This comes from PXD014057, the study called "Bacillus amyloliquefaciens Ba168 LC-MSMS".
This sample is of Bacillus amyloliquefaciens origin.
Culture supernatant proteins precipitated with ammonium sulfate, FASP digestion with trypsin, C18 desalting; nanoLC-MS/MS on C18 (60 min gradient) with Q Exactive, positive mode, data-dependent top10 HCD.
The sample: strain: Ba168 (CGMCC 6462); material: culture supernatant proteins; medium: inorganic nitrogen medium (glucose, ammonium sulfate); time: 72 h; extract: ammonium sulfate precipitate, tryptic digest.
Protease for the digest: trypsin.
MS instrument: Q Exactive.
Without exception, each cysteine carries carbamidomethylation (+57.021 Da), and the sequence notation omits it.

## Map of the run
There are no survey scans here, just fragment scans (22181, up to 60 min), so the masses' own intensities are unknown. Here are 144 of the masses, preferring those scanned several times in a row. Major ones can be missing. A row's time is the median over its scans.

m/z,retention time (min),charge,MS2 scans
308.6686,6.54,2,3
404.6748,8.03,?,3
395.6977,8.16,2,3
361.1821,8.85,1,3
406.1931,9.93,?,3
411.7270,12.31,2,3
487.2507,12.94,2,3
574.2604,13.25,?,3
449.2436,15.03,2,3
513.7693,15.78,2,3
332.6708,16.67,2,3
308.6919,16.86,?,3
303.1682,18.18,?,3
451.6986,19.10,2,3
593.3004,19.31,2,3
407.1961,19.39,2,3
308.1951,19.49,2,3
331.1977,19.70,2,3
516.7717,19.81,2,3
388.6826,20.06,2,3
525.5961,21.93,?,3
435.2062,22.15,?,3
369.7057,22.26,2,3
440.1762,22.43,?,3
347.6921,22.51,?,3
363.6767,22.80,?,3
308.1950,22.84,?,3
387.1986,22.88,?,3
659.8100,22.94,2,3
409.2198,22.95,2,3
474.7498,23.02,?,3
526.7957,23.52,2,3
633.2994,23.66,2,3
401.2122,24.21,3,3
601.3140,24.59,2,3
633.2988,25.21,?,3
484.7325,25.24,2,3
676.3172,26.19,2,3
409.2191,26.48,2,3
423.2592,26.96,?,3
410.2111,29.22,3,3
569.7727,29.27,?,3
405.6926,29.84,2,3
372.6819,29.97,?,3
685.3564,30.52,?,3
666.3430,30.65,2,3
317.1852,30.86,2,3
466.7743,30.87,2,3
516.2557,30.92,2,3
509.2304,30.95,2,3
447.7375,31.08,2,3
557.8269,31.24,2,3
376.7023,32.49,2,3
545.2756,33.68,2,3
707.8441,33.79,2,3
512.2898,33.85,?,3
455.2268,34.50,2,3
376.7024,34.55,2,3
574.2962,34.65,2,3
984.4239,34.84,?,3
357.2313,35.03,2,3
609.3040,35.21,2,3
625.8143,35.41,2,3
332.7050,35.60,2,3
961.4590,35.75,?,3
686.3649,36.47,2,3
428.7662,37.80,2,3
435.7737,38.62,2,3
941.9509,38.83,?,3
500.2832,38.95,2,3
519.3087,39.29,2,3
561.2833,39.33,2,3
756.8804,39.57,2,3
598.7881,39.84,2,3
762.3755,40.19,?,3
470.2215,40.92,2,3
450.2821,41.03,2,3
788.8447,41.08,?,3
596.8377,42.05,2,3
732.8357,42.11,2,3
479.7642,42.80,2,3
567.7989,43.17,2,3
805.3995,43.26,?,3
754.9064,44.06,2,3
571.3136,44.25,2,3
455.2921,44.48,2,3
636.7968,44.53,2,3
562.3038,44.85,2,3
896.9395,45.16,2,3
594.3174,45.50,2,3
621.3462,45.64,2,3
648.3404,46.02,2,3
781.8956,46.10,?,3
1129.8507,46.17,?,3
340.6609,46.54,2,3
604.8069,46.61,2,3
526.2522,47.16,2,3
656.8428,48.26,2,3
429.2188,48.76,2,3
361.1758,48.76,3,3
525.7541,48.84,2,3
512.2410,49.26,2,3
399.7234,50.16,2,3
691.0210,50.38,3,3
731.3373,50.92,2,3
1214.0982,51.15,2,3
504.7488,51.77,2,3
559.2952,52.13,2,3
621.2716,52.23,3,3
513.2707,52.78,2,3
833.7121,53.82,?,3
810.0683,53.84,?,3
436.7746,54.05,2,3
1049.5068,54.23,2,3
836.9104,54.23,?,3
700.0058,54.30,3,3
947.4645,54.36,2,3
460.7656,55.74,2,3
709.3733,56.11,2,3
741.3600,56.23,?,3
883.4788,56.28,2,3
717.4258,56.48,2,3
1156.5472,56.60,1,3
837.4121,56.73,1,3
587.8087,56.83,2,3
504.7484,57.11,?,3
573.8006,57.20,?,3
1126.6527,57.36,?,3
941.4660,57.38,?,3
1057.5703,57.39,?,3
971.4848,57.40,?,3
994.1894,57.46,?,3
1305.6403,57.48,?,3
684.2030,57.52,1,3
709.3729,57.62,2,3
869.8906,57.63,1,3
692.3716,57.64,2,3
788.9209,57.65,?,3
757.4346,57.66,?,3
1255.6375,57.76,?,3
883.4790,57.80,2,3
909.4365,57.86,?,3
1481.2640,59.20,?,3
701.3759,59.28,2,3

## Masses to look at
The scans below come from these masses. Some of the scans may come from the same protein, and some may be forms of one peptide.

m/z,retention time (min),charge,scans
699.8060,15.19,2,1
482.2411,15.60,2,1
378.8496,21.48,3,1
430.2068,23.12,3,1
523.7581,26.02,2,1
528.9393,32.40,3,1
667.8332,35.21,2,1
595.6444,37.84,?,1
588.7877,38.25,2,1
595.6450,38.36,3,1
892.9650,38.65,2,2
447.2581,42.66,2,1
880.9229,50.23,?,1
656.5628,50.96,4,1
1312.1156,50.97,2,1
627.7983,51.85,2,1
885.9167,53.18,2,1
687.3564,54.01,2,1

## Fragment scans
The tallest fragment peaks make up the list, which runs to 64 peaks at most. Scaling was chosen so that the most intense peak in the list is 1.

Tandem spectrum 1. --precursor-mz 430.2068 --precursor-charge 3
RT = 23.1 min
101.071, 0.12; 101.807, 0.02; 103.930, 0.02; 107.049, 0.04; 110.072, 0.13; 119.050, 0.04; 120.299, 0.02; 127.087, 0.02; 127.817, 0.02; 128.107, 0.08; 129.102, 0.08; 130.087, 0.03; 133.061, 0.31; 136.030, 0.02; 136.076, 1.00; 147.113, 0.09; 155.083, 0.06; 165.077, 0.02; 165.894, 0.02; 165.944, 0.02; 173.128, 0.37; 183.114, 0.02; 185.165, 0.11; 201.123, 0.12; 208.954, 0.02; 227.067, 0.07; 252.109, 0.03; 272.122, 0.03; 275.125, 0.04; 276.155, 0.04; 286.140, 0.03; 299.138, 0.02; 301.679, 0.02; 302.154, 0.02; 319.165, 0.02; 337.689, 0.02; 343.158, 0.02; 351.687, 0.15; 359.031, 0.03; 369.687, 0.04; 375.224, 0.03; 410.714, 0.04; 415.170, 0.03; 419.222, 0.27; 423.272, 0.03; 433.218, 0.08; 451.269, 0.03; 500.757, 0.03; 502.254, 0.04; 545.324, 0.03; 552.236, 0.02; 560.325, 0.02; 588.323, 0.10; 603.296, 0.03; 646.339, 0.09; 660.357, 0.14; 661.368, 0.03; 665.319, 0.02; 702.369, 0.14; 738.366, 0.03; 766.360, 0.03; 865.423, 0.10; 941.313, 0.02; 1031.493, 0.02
Marked peaks: Q immonium 101.071, H immonium 110.072, y1 133.061, Y immonium 136.076, a2 173.128, b2-H2O 183.114, b2 201.123, internal HN 252.109, internal HH 275.125, b6^2+ 351.687, internal HNY 415.170, a4 423.272, b7^2+ 433.218, b4 451.269, internal IHHN 502.254, a5 560.325, b5 588.323, b6 702.369, b7 865.423
Possible sequences: {"VTIHHNYYQN": "95%"}

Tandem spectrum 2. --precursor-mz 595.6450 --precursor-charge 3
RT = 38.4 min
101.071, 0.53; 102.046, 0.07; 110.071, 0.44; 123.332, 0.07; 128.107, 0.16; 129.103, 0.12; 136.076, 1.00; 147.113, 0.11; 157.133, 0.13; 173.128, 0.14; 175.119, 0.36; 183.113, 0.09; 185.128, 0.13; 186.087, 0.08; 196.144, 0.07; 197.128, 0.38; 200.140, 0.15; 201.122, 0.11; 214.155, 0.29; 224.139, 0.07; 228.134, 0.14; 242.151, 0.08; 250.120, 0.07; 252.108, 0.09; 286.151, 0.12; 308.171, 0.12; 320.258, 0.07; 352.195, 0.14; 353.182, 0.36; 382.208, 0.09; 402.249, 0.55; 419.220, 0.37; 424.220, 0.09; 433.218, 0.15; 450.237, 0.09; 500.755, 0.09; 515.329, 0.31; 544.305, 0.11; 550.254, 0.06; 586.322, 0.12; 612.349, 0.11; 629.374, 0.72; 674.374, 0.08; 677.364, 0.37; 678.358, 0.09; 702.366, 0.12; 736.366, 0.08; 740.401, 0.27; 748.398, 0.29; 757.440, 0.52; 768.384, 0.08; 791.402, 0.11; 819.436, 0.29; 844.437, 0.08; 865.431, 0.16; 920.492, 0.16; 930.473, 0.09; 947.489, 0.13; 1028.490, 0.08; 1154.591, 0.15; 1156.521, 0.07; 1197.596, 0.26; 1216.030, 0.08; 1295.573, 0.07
Relative to scan 1, this peptide measures about 496.31 Da heavier. Recurring here: scan 1's b2, b6, b7 and b7^2+. Moved by the same mass: that scan's y1 to 629.374 (y5 here).
Marked peaks: Q immonium 101.071, H immonium 110.071, Y immonium 136.076, a2 173.128, y1 175.119, b2-H2O 183.113, internal NI-CO 200.140, b2 201.122, internal NI 228.134, internal HN 252.108, y2-NH3 286.151, internal TIH 352.195, y3 402.249, b7-H2O^2+ 424.220, b7^2+ 433.218, y4 515.329, y5-NH3 612.349, y5 629.374, a6 674.374, b6 702.366, y11^2+ 736.366, y6-NH3 740.401, y6 757.440, b7 865.431, y7 920.492, b8 1028.490, y9 1197.596
Possible sequences: {"VTIHHNYYQNIVQR": "99%"}

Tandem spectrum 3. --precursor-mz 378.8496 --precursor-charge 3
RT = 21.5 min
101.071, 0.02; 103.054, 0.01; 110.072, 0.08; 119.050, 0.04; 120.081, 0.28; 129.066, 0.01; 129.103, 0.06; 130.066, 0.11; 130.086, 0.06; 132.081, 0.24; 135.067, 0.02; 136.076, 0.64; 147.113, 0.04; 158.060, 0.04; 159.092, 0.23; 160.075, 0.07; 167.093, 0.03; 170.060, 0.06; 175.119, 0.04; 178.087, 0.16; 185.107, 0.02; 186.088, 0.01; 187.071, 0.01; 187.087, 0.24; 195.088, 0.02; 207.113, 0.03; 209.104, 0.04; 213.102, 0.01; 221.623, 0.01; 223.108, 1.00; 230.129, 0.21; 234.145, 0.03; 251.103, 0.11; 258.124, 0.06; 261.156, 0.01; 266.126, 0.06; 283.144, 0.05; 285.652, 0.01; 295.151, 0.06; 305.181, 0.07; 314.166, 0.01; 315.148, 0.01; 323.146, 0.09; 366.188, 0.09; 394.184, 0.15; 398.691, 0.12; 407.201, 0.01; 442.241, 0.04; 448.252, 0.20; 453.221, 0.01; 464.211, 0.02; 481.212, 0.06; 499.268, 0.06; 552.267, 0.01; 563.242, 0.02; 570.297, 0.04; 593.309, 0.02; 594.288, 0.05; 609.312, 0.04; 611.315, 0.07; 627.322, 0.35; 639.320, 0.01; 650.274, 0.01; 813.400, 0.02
Marked peaks: internal GA-CO 101.071, H immonium 110.072, internal GA 129.066, y1-H2O 129.103, y1-NH3 130.086, Y immonium 136.076, y1 147.113, W immonium 159.092, internal GH-CO 167.093, internal GAG 186.088, internal GH 195.088, internal HA 209.104, y4^2+ 221.623, a2 223.108, internal AW-CO 230.129, y2 234.145, b2 251.103, internal AW 258.124, internal AGH 266.126, y6^2+ 285.652, y3 305.181, y7^2+ 314.166, internal AWG 315.148, internal GAGH 323.146, y8-NH3^2+ 398.691, y8^2+ 407.201, y4 442.241, y5 499.268, y6 570.297, y7-H2O 609.312, y7 627.322, y8 813.400
Possible sequences: {"SYAWGAGHASK": "99%"}

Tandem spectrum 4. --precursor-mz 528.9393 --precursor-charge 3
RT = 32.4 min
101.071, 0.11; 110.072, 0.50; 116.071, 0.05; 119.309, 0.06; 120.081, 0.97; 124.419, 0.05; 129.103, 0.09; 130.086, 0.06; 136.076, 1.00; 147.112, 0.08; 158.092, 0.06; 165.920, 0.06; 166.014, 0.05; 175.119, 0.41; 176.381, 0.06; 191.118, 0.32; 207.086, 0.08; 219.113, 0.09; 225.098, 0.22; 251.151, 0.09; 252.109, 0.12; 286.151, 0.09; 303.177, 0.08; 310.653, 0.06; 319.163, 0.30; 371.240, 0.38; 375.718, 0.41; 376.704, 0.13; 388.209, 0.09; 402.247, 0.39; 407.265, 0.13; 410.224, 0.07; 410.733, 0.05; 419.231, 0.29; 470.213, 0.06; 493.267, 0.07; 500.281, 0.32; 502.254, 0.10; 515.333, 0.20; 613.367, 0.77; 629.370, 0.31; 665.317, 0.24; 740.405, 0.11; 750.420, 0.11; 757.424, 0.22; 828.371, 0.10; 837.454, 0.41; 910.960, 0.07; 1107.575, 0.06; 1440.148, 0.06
Relative to scan 2, this peptide measures about 200.12 Da lighter. The peaks in common include scan 2's y1, y3, y4, y5 and y6. Moved by the same mass: that scan's b6 to 502.254 (b4 here), b7 to 665.317 (b5 here), b8 to 828.371 (b6 here).
Marked peaks: Q immonium 101.071, H immonium 110.072, Y immonium 136.076, y1-NH3 158.092, y1 175.119, b2 251.151, y2-NH3 286.151, y2 303.177, b3 388.209, y3 402.247, b7-NH3^2+ 470.213, b4 502.254, y4 515.333, y5 629.370, b5 665.317, y6-NH3 740.405, y6 757.424, b6 828.371
Possible sequences: {"IHHNYYQNIVQR": "99%"}

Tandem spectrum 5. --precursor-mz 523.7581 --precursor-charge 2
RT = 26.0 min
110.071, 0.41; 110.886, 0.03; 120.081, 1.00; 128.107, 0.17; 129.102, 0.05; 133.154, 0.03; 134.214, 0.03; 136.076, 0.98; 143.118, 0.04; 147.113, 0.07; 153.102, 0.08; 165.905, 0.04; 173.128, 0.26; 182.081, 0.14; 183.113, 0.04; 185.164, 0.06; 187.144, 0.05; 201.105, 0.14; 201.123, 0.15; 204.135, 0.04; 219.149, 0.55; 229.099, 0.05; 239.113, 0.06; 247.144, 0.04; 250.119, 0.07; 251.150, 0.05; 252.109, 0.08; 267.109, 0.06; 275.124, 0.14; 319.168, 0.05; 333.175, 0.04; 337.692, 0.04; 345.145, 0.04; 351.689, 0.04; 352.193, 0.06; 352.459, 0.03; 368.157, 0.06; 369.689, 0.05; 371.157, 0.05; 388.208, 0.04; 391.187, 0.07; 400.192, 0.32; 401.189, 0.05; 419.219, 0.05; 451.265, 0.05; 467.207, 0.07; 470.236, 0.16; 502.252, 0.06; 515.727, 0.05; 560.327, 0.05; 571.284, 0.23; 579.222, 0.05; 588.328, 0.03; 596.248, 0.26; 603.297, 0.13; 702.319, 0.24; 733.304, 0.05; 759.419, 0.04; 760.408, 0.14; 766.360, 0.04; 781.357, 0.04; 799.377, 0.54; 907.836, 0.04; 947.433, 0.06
Against scan 1, this peptide measures about 242.10 Da lighter. Shared peaks include that scan's b2, b4, b5 and b6^2+.
Marked peaks: H immonium 110.071, Y immonium 136.076, a2 173.128, y1 182.081, b2-H2O 183.113, b2 201.123, y2 345.145, b6^2+ 351.689, internal IHH 388.208, b4 451.265, internal IHHN 502.252, a5 560.327, y4-NH3 579.222, b5 588.328, y4 596.248, y5 733.304, y7 947.433
Possible sequences: {"VTIHHNYY": "90%"}

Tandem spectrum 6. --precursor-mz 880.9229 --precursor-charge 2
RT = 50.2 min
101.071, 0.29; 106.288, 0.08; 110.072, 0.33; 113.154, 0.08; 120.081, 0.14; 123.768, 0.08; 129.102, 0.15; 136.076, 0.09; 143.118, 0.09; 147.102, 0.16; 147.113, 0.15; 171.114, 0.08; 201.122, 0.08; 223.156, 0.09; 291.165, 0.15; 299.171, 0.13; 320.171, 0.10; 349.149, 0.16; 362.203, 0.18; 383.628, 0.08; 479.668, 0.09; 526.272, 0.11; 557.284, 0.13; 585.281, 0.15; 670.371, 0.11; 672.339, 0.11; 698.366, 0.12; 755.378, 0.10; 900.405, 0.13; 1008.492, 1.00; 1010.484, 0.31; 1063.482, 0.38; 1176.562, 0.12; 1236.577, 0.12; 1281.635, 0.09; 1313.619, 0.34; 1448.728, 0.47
Marked peaks: Q immonium 101.071, H immonium 110.072, F immonium 120.081, y1-H2O 129.102, Y immonium 136.076, y1 147.113, y3 291.165, b3 349.149, y4 362.203, a5 557.284, b5 585.281, y6 672.339, b6 698.366, y8 900.405, y9 1063.482, y10 1176.562, b10 1236.577, y11 1313.619
Possible sequences: {"YGQVHIYNNFYAGSK": "99%"}

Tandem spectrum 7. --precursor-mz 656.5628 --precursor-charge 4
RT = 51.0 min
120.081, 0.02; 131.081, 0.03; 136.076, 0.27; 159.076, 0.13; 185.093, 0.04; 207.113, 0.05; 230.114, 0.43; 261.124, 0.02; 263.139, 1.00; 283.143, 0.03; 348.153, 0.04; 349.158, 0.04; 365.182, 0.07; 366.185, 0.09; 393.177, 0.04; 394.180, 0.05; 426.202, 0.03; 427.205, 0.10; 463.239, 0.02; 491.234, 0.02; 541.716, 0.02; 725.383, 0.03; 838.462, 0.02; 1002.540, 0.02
Marked peaks: y2^2+ 131.081, Y immonium 136.076, b9^2+ 541.716, y6 725.383, y7 838.462
Possible sequences: {"YQHHDGQTDIANGANYITLSYNK": "60%"}

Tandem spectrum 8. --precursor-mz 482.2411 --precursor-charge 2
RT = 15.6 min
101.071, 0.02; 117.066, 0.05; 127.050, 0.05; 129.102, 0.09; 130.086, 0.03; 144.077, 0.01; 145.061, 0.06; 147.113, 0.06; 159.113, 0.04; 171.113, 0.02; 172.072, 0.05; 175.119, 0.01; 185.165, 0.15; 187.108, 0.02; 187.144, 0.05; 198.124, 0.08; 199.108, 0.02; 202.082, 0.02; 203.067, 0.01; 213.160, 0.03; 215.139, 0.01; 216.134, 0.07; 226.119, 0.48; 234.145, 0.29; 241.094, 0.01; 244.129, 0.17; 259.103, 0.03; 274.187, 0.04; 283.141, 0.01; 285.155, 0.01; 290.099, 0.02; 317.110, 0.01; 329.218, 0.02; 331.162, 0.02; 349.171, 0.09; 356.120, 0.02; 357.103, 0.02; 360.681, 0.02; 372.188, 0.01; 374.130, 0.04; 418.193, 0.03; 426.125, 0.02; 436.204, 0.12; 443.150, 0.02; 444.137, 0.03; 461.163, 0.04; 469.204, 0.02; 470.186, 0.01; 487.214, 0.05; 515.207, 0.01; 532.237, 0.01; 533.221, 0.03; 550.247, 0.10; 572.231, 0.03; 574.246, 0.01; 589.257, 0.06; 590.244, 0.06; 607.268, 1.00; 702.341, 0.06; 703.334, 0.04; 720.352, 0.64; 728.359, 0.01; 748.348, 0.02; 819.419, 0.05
Marked peaks: a2 117.066, b2-H2O 127.050, y1-H2O 129.102, y1-NH3 130.086, internal GN-CO 144.077, b2 145.061, y1 147.113, internal SV-CO 159.113, internal IG 171.113, internal GN 172.072, internal VI-CO 185.165, internal SV 187.108, internal NS 202.082, internal SD 203.067, internal VI 213.160, a3 216.134, b3-H2O 226.119, y2 234.145, internal GNS-H2O 241.094, b3 244.129, internal GNS 259.103, internal IGN 285.155, internal SDS 290.099, internal NSD 317.110, y3-H2O 331.162, y3 349.171, y7^2+ 360.681, internal IGNS 372.188, internal GNSD 374.130, y4-H2O 418.193, y4 436.204, y5-H2O 532.237, y5-NH3 533.221, y5 550.247, y6-H2O 589.257, y6-NH3 590.244, y6 607.268, y7-H2O 702.341, y7 720.352, y8 819.419
Possible sequences: {"GSVIGNSDSK": "99%"}

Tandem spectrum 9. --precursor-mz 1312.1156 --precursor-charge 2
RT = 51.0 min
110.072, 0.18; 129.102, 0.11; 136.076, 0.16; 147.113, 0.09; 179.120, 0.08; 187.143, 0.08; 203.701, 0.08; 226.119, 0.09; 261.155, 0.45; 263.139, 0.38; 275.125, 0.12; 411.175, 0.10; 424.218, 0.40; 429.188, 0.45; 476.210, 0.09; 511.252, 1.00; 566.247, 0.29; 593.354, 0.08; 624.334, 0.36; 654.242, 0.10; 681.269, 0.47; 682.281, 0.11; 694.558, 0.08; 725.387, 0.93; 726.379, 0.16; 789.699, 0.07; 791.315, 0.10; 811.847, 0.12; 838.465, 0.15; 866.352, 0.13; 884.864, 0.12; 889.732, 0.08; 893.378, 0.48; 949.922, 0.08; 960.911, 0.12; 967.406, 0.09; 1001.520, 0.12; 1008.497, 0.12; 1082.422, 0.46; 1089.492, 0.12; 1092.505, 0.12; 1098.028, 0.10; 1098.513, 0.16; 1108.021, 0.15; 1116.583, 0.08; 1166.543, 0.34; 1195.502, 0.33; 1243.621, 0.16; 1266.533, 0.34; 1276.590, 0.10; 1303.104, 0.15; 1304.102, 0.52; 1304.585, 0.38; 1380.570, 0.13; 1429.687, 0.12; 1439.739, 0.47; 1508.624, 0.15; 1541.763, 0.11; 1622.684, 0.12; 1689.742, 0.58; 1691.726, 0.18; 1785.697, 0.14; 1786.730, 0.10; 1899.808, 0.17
Marked peaks: H immonium 110.072, y1-H2O 129.102, Y immonium 136.076, y1 147.113, y2 261.155, internal HH 275.125, b3-H2O 411.175, y3 424.218, b3 429.188, y4 511.252, b4 566.247, y5 624.334, b5 681.269, b12-NH3^2+ 682.281, y6 725.387, b15^2+ 811.847, y7 838.465, b7 866.352, b16-NH3^2+ 884.864, b16^2+ 893.378, b17^2+ 949.922, b8 967.406, y8 1001.520, b9 1082.422, y20-NH3^2+ 1089.492, y20^2+ 1098.028, y21^2+ 1166.543, b10 1195.502, y11 1243.621, b11 1266.533, precursor-H2O^2+ 1303.104, b12 1380.570, b14 1508.624, b15 1622.684
Possible sequences: {"YQHHDGQTDIANGANYITLSYNK": "99%"}

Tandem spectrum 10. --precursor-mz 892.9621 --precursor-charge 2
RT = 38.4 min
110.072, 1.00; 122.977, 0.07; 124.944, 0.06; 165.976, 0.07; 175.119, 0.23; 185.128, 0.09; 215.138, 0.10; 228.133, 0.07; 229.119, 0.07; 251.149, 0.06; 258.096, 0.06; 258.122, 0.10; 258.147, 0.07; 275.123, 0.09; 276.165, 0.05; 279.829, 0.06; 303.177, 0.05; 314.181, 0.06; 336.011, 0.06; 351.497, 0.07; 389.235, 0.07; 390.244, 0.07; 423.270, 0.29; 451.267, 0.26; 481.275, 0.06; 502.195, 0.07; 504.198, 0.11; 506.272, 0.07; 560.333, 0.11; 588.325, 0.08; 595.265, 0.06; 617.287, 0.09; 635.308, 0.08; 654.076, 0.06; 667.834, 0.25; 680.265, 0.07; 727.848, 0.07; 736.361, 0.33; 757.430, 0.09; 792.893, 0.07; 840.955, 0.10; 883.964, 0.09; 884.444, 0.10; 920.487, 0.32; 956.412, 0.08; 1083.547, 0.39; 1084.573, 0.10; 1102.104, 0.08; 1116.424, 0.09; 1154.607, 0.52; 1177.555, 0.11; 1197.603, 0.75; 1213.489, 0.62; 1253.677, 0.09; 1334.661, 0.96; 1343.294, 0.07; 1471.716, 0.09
Same neutral mass as scan 2, at another charge and at about the same time. The peaks in common include that scan's y1, y6, y7, y9 and y11^2+.
Marked peaks: H immonium 110.072, y1 175.119, internal TI 215.138, internal NI 228.133, internal IH 251.149, internal HH 275.123, y2 303.177, a4 423.270, b4 451.267, a5 560.333, b5 588.325, y10^2+ 667.834, y11-NH3^2+ 727.848, y11^2+ 736.361, y6 757.430, precursor-H2O^2+ 883.964, precursor-NH3^2+ 884.444, y7 920.487, y8 1083.547, y9 1197.603, y10 1334.661, y11 1471.716
Possible sequences: {"VTIHHNYYQNIVQR": "99%"}

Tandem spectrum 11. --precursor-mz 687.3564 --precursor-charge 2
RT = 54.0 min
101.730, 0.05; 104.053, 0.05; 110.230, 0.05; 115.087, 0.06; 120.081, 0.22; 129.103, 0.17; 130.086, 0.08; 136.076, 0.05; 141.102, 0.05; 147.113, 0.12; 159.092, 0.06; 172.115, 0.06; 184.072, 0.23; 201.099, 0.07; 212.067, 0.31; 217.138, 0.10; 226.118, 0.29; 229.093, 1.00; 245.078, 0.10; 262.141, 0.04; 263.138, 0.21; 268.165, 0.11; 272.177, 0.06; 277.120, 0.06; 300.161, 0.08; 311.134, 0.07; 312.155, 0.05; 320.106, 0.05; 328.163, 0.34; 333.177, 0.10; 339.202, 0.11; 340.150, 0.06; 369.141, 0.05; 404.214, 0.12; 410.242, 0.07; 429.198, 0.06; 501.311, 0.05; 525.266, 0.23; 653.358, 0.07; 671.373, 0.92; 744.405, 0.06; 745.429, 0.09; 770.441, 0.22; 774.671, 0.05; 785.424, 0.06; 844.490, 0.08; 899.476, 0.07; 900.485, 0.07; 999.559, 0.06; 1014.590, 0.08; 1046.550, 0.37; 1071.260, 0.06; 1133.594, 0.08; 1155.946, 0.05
Marked peaks: F immonium 120.081, y1-H2O 129.103, y1-NH3 130.086, y1 147.113, a2 201.099, b2-NH3 212.067, b2 229.093, y2 262.141, internal PGL 268.165, internal FE 277.120, b3-NH3 311.134, b3 328.163, y3 333.177, internal PGLA 339.202, y4 404.214, internal PGLAA 410.242, internal PGLAAD 525.266, y7-H2O 653.358, y7 671.373, y8 770.441, y9 899.476, y9 isotope 900.485, y10 1046.550
Possible sequences: {"NNVFEVPGLAADK": "99%"}

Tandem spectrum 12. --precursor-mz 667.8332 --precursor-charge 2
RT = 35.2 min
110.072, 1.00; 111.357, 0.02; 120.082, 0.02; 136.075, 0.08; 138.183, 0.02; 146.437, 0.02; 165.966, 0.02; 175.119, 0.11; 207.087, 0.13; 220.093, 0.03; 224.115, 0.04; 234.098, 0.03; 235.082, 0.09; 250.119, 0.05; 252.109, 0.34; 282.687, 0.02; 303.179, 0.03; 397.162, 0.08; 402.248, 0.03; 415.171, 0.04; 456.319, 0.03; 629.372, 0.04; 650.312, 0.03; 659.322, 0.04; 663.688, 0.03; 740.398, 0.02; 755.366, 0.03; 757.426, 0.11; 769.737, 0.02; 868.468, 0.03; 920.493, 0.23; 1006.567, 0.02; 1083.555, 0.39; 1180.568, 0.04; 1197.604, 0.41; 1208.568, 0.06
Against scan 4, this peptide measures about 250.14 Da lighter. Recurring here: scan 4's y1, y2, y3, y5 and y6. Moved by the same mass: that scan's b4 to 252.109 (b2 here), b5 to 415.171 (b3 here).
Marked peaks: H immonium 110.072, Y immonium 136.075, y1 175.119, a2 224.115, b2-H2O 234.098, b2-NH3 235.082, b2 252.109, y2 303.179, b3-H2O 397.162, y3 402.248, b3 415.171, y5 629.372, precursor-NH3^2+ 659.322, y6-NH3 740.398, y6 757.426, y7 920.493, y8 1083.555, y9-NH3 1180.568, y9 1197.604
Possible sequences: {"HNYYQNIVQR": "99%"}

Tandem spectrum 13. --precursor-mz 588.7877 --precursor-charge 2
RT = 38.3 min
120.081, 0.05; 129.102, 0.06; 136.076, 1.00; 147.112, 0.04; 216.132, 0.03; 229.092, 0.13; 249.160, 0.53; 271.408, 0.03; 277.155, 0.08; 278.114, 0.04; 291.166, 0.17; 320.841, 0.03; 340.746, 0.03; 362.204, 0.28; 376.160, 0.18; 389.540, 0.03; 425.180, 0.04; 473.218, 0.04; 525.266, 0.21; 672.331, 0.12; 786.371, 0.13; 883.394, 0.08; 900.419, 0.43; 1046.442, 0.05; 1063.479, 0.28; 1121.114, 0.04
Compared with scan 6, the neutral mass is about 584.27 Da lighter. The peaks in common include that scan's y1, y3, y4, y6, y8 and y9.
Marked peaks: F immonium 120.081, y1-H2O 129.102, Y immonium 136.076, y1 147.112, y2-H2O 216.132, internal NN 229.092, a2 249.160, b2 277.155, internal YN 278.114, y3 291.166, y4 362.204, internal NNF 376.160, internal NFY 425.180, y5 525.266, y6 672.331, y7 786.371, y8-NH3 883.394, y8 900.419, y9-NH3 1046.442, y9 1063.479
Possible sequences: {"IYNNFYAGSK": "99%"}

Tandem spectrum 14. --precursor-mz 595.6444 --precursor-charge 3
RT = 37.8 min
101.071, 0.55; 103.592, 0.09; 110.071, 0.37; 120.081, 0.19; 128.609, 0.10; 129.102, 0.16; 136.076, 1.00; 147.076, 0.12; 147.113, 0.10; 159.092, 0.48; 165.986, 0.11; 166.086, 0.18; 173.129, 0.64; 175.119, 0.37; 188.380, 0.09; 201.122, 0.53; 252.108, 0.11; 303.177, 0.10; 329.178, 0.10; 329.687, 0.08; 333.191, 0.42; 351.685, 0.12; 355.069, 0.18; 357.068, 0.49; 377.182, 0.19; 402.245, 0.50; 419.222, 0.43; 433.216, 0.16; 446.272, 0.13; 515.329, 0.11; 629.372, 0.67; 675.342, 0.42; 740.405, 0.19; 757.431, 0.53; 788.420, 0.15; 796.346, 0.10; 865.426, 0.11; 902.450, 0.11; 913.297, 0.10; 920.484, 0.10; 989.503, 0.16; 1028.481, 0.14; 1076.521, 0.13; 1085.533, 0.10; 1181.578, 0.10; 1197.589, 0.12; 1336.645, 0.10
The same neutral mass as scan 10, in a different charge state. Recurring here: that scan's y1, y2, y6, y7 and y9.
Marked peaks: Q immonium 101.071, H immonium 110.071, Y immonium 136.076, a2 173.129, y1 175.119, b2 201.122, internal HN 252.108, y2 303.177, b6^2+ 351.685, y3 402.245, b7^2+ 433.216, y4 515.329, y5 629.372, y6-NH3 740.405, y6 757.431, b7 865.426, y7 920.484, b8 1028.481, y9 1197.589
Possible sequences: {"VTIHHNYYQNIVQR": "99%"}

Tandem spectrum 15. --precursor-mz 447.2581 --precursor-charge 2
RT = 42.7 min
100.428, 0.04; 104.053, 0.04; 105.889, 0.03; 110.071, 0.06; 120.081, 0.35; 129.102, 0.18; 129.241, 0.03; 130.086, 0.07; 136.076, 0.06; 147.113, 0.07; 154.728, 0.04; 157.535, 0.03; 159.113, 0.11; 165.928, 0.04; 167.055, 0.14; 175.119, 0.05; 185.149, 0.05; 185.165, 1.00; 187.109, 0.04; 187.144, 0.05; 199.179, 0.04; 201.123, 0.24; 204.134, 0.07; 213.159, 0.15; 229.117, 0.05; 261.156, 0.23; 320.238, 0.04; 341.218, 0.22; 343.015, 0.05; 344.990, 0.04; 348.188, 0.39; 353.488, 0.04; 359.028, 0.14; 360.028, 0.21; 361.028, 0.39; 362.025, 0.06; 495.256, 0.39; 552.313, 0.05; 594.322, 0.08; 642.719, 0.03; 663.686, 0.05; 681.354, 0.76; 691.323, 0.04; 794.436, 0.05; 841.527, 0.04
Marked peaks: F immonium 120.081, y1-H2O 129.102, y1-NH3 130.086, y1 147.113, a2 185.165, y2-NH3 187.109, internal IS 201.123, y2 204.134, b2 213.159, y3 261.156, y4 348.188, y5 495.256, y6 594.322, y7 681.354, y8 794.436
Possible sequences: {"VISVFSGGK": "99%"}

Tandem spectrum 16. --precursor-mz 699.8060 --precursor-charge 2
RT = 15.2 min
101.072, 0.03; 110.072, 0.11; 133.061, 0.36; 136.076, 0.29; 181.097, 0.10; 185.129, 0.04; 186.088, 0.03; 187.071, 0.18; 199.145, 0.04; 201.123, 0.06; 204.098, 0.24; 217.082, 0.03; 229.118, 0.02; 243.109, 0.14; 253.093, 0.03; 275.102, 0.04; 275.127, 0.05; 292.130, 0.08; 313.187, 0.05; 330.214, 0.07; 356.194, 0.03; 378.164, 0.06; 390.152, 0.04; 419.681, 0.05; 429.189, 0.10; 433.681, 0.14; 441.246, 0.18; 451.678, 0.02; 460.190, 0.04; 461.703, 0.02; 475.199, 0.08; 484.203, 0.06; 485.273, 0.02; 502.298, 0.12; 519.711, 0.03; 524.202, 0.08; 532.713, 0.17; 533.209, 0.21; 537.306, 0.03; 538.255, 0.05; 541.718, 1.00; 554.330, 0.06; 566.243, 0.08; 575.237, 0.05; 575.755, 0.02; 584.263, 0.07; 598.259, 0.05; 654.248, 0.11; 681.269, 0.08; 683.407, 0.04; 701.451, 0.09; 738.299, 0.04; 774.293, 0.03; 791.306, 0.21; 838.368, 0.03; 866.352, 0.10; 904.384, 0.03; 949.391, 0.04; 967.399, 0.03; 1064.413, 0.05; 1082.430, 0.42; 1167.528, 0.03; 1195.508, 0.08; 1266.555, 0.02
Compared with scan 9, this peptide measures about 1224.62 Da lighter. The peaks in common include that scan's b3, b4, b5, b7, b8, b9, b10 and b11.
Marked peaks: Q immonium 101.072, H immonium 110.072, y1 133.061, Y immonium 136.076, internal IA 185.129, y2-H2O 186.088, y2-NH3 187.071, internal DI-CO 201.123, y2 204.098, internal TD 217.082, internal DI 229.118, internal HD 253.093, b2-NH3 275.102, internal HH 275.127, b2 292.130, internal HHD 390.152, b3 429.189, b7^2+ 433.681, b8-H2O^2+ 475.199, b8^2+ 484.203, b9-H2O^2+ 532.713, b9-NH3^2+ 533.209, a4 538.255, b9^2+ 541.718, b4 566.243, b10^2+ 598.259, b5 681.269, b6 738.299, b7 866.352, b8-H2O 949.391, b8 967.399, b9-H2O 1064.413, b9 1082.430, b10 1195.508, b11 1266.555
Possible sequences: {"YQHHDGQTDIAN": "99%"}

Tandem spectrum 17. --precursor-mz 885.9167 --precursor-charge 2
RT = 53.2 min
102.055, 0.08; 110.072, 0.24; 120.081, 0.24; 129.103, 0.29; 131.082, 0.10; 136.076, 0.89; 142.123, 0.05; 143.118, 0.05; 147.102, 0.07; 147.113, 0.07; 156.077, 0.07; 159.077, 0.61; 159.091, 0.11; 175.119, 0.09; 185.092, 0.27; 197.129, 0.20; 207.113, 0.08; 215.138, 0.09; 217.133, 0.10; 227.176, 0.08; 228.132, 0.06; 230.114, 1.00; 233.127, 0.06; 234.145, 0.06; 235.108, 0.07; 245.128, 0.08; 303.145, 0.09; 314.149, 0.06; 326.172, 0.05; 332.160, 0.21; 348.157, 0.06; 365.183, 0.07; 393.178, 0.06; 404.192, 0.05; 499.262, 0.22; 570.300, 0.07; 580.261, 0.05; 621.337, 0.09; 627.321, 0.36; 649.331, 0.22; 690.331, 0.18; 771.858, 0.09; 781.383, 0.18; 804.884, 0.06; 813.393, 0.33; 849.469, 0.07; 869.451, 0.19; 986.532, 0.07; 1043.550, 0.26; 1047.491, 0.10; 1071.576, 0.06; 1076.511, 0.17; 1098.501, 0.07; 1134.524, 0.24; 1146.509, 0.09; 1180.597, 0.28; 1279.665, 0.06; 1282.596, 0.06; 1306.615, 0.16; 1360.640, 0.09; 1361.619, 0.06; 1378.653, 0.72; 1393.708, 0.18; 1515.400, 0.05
Compared with scan 3, the neutral mass is about 636.29 Da heavier. The peaks in common include that scan's y1, y2, y5, y6, y7 and y8.
Marked peaks: H immonium 110.072, F immonium 120.081, y1-H2O 129.103, a2 131.082, Y immonium 136.076, y1 147.113, b2 159.077, W immonium 159.091, internal AY-CO 207.113, internal PF-CO 217.133, b3 230.114, y2 234.145, internal AY 235.108, internal PF 245.128, internal AYP 332.160, a4 365.183, b4 393.178, y5 499.262, y6 570.300, y7 627.321, y8 813.393, y10 1047.491, y11 1134.524, y13-H2O 1360.640, y13-NH3 1361.619, y13 1378.653
Possible sequences: {"SAAYPFSYAWGAGHASK": "99%"}

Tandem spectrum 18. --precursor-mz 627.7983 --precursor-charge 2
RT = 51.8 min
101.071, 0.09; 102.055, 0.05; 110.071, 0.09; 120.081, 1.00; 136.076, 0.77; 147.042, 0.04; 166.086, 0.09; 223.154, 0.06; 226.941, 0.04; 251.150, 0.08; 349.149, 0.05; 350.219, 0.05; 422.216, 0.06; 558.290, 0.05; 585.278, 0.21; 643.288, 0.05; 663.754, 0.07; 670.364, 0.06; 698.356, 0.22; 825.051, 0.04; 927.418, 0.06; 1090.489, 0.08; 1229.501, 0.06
Relative to scan 6, this peptide measures about 506.25 Da lighter. The peaks in common include scan 6's b3, b5 and b6. Moved by the same mass: scan 6's y6 to 166.086 (y1 here).
Marked peaks: Q immonium 101.071, H immonium 110.071, F immonium 120.081, Y immonium 136.076, y1 166.086, internal HI-CO 223.154, internal HI 251.150, b3 349.149, internal VHI 350.219, b7-H2O^2+ 422.216, b5 585.278, a6 670.364, b6 698.356
Possible sequences: {"YGQVHIYNNF": "70%"}

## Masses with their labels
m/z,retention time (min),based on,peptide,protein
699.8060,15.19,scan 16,YQHHDGQTDIAN,Pectate lyase (A0AAP3YIE6)
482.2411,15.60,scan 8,GSVIGNSDSK,Pectate lyase (A0AAP3YIE6)
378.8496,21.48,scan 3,SYAWGAGHASK,Pectate lyase (A0AAP3YIE6)
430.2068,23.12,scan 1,VTIHHNYYQN,Pectate lyase (A0AAP3YIE6)
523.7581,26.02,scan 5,VTIHHNYY,Pectate lyase (A0AAP3YIE6)
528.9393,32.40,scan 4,IHHNYYQNIVQR,Pectate lyase (A0AAP3YIE6)
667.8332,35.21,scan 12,HNYYQNIVQR,Pectate lyase (A0AAP3YIE6)
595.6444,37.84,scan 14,VTIHHNYYQNIVQR,Pectate lyase (A0AAP3YIE6)
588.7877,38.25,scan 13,IYNNFYAGSK,Pectate lyase (A0AAP3YIE6)
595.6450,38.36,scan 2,VTIHHNYYQNIVQR,Pectate lyase (A0AAP3YIE6)
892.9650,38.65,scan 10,VTIHHNYYQNIVQR,Pectate lyase (A0AAP3YIE6)
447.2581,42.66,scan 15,VISVFSGGK,Pectate lyase (A0AAP3YIE6)
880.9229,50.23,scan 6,YGQVHIYNNFYAGSK,Pectate lyase (A0AAP3YIE6)
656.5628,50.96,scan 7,YQHHDGQTDIANGANYITLSYNK (uncertain),"Pectate lyase (A0AAP3YIE6), if the peptide is right"
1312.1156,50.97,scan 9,YQHHDGQTDIANGANYITLSYNK,Pectate lyase (A0AAP3YIE6)
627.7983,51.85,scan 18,YGQVHIYNNF (uncertain),"Pectate lyase (A0AAP3YIE6), if the peptide is right"
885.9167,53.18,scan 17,SAAYPFSYAWGAGHASK,Pectate lyase (A0AAP3YIE6)
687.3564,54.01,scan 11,NNVFEVPGLAADK,Pectate lyase (A0AAP3YIE6)

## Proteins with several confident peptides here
- Scans 1, 2, 3, 4, 5, 6, 8, 9, 10, 11, 12, 13, 14, 15, 16 and 17: 14 peptides of Pectate lyase (PV946_19395, A0AAP3YIE6). These scans cover residues 242-264, 271-280, 289-302, 308-339 and 344-365 of its 421 residues. Scans 7 and 18 may belong here too.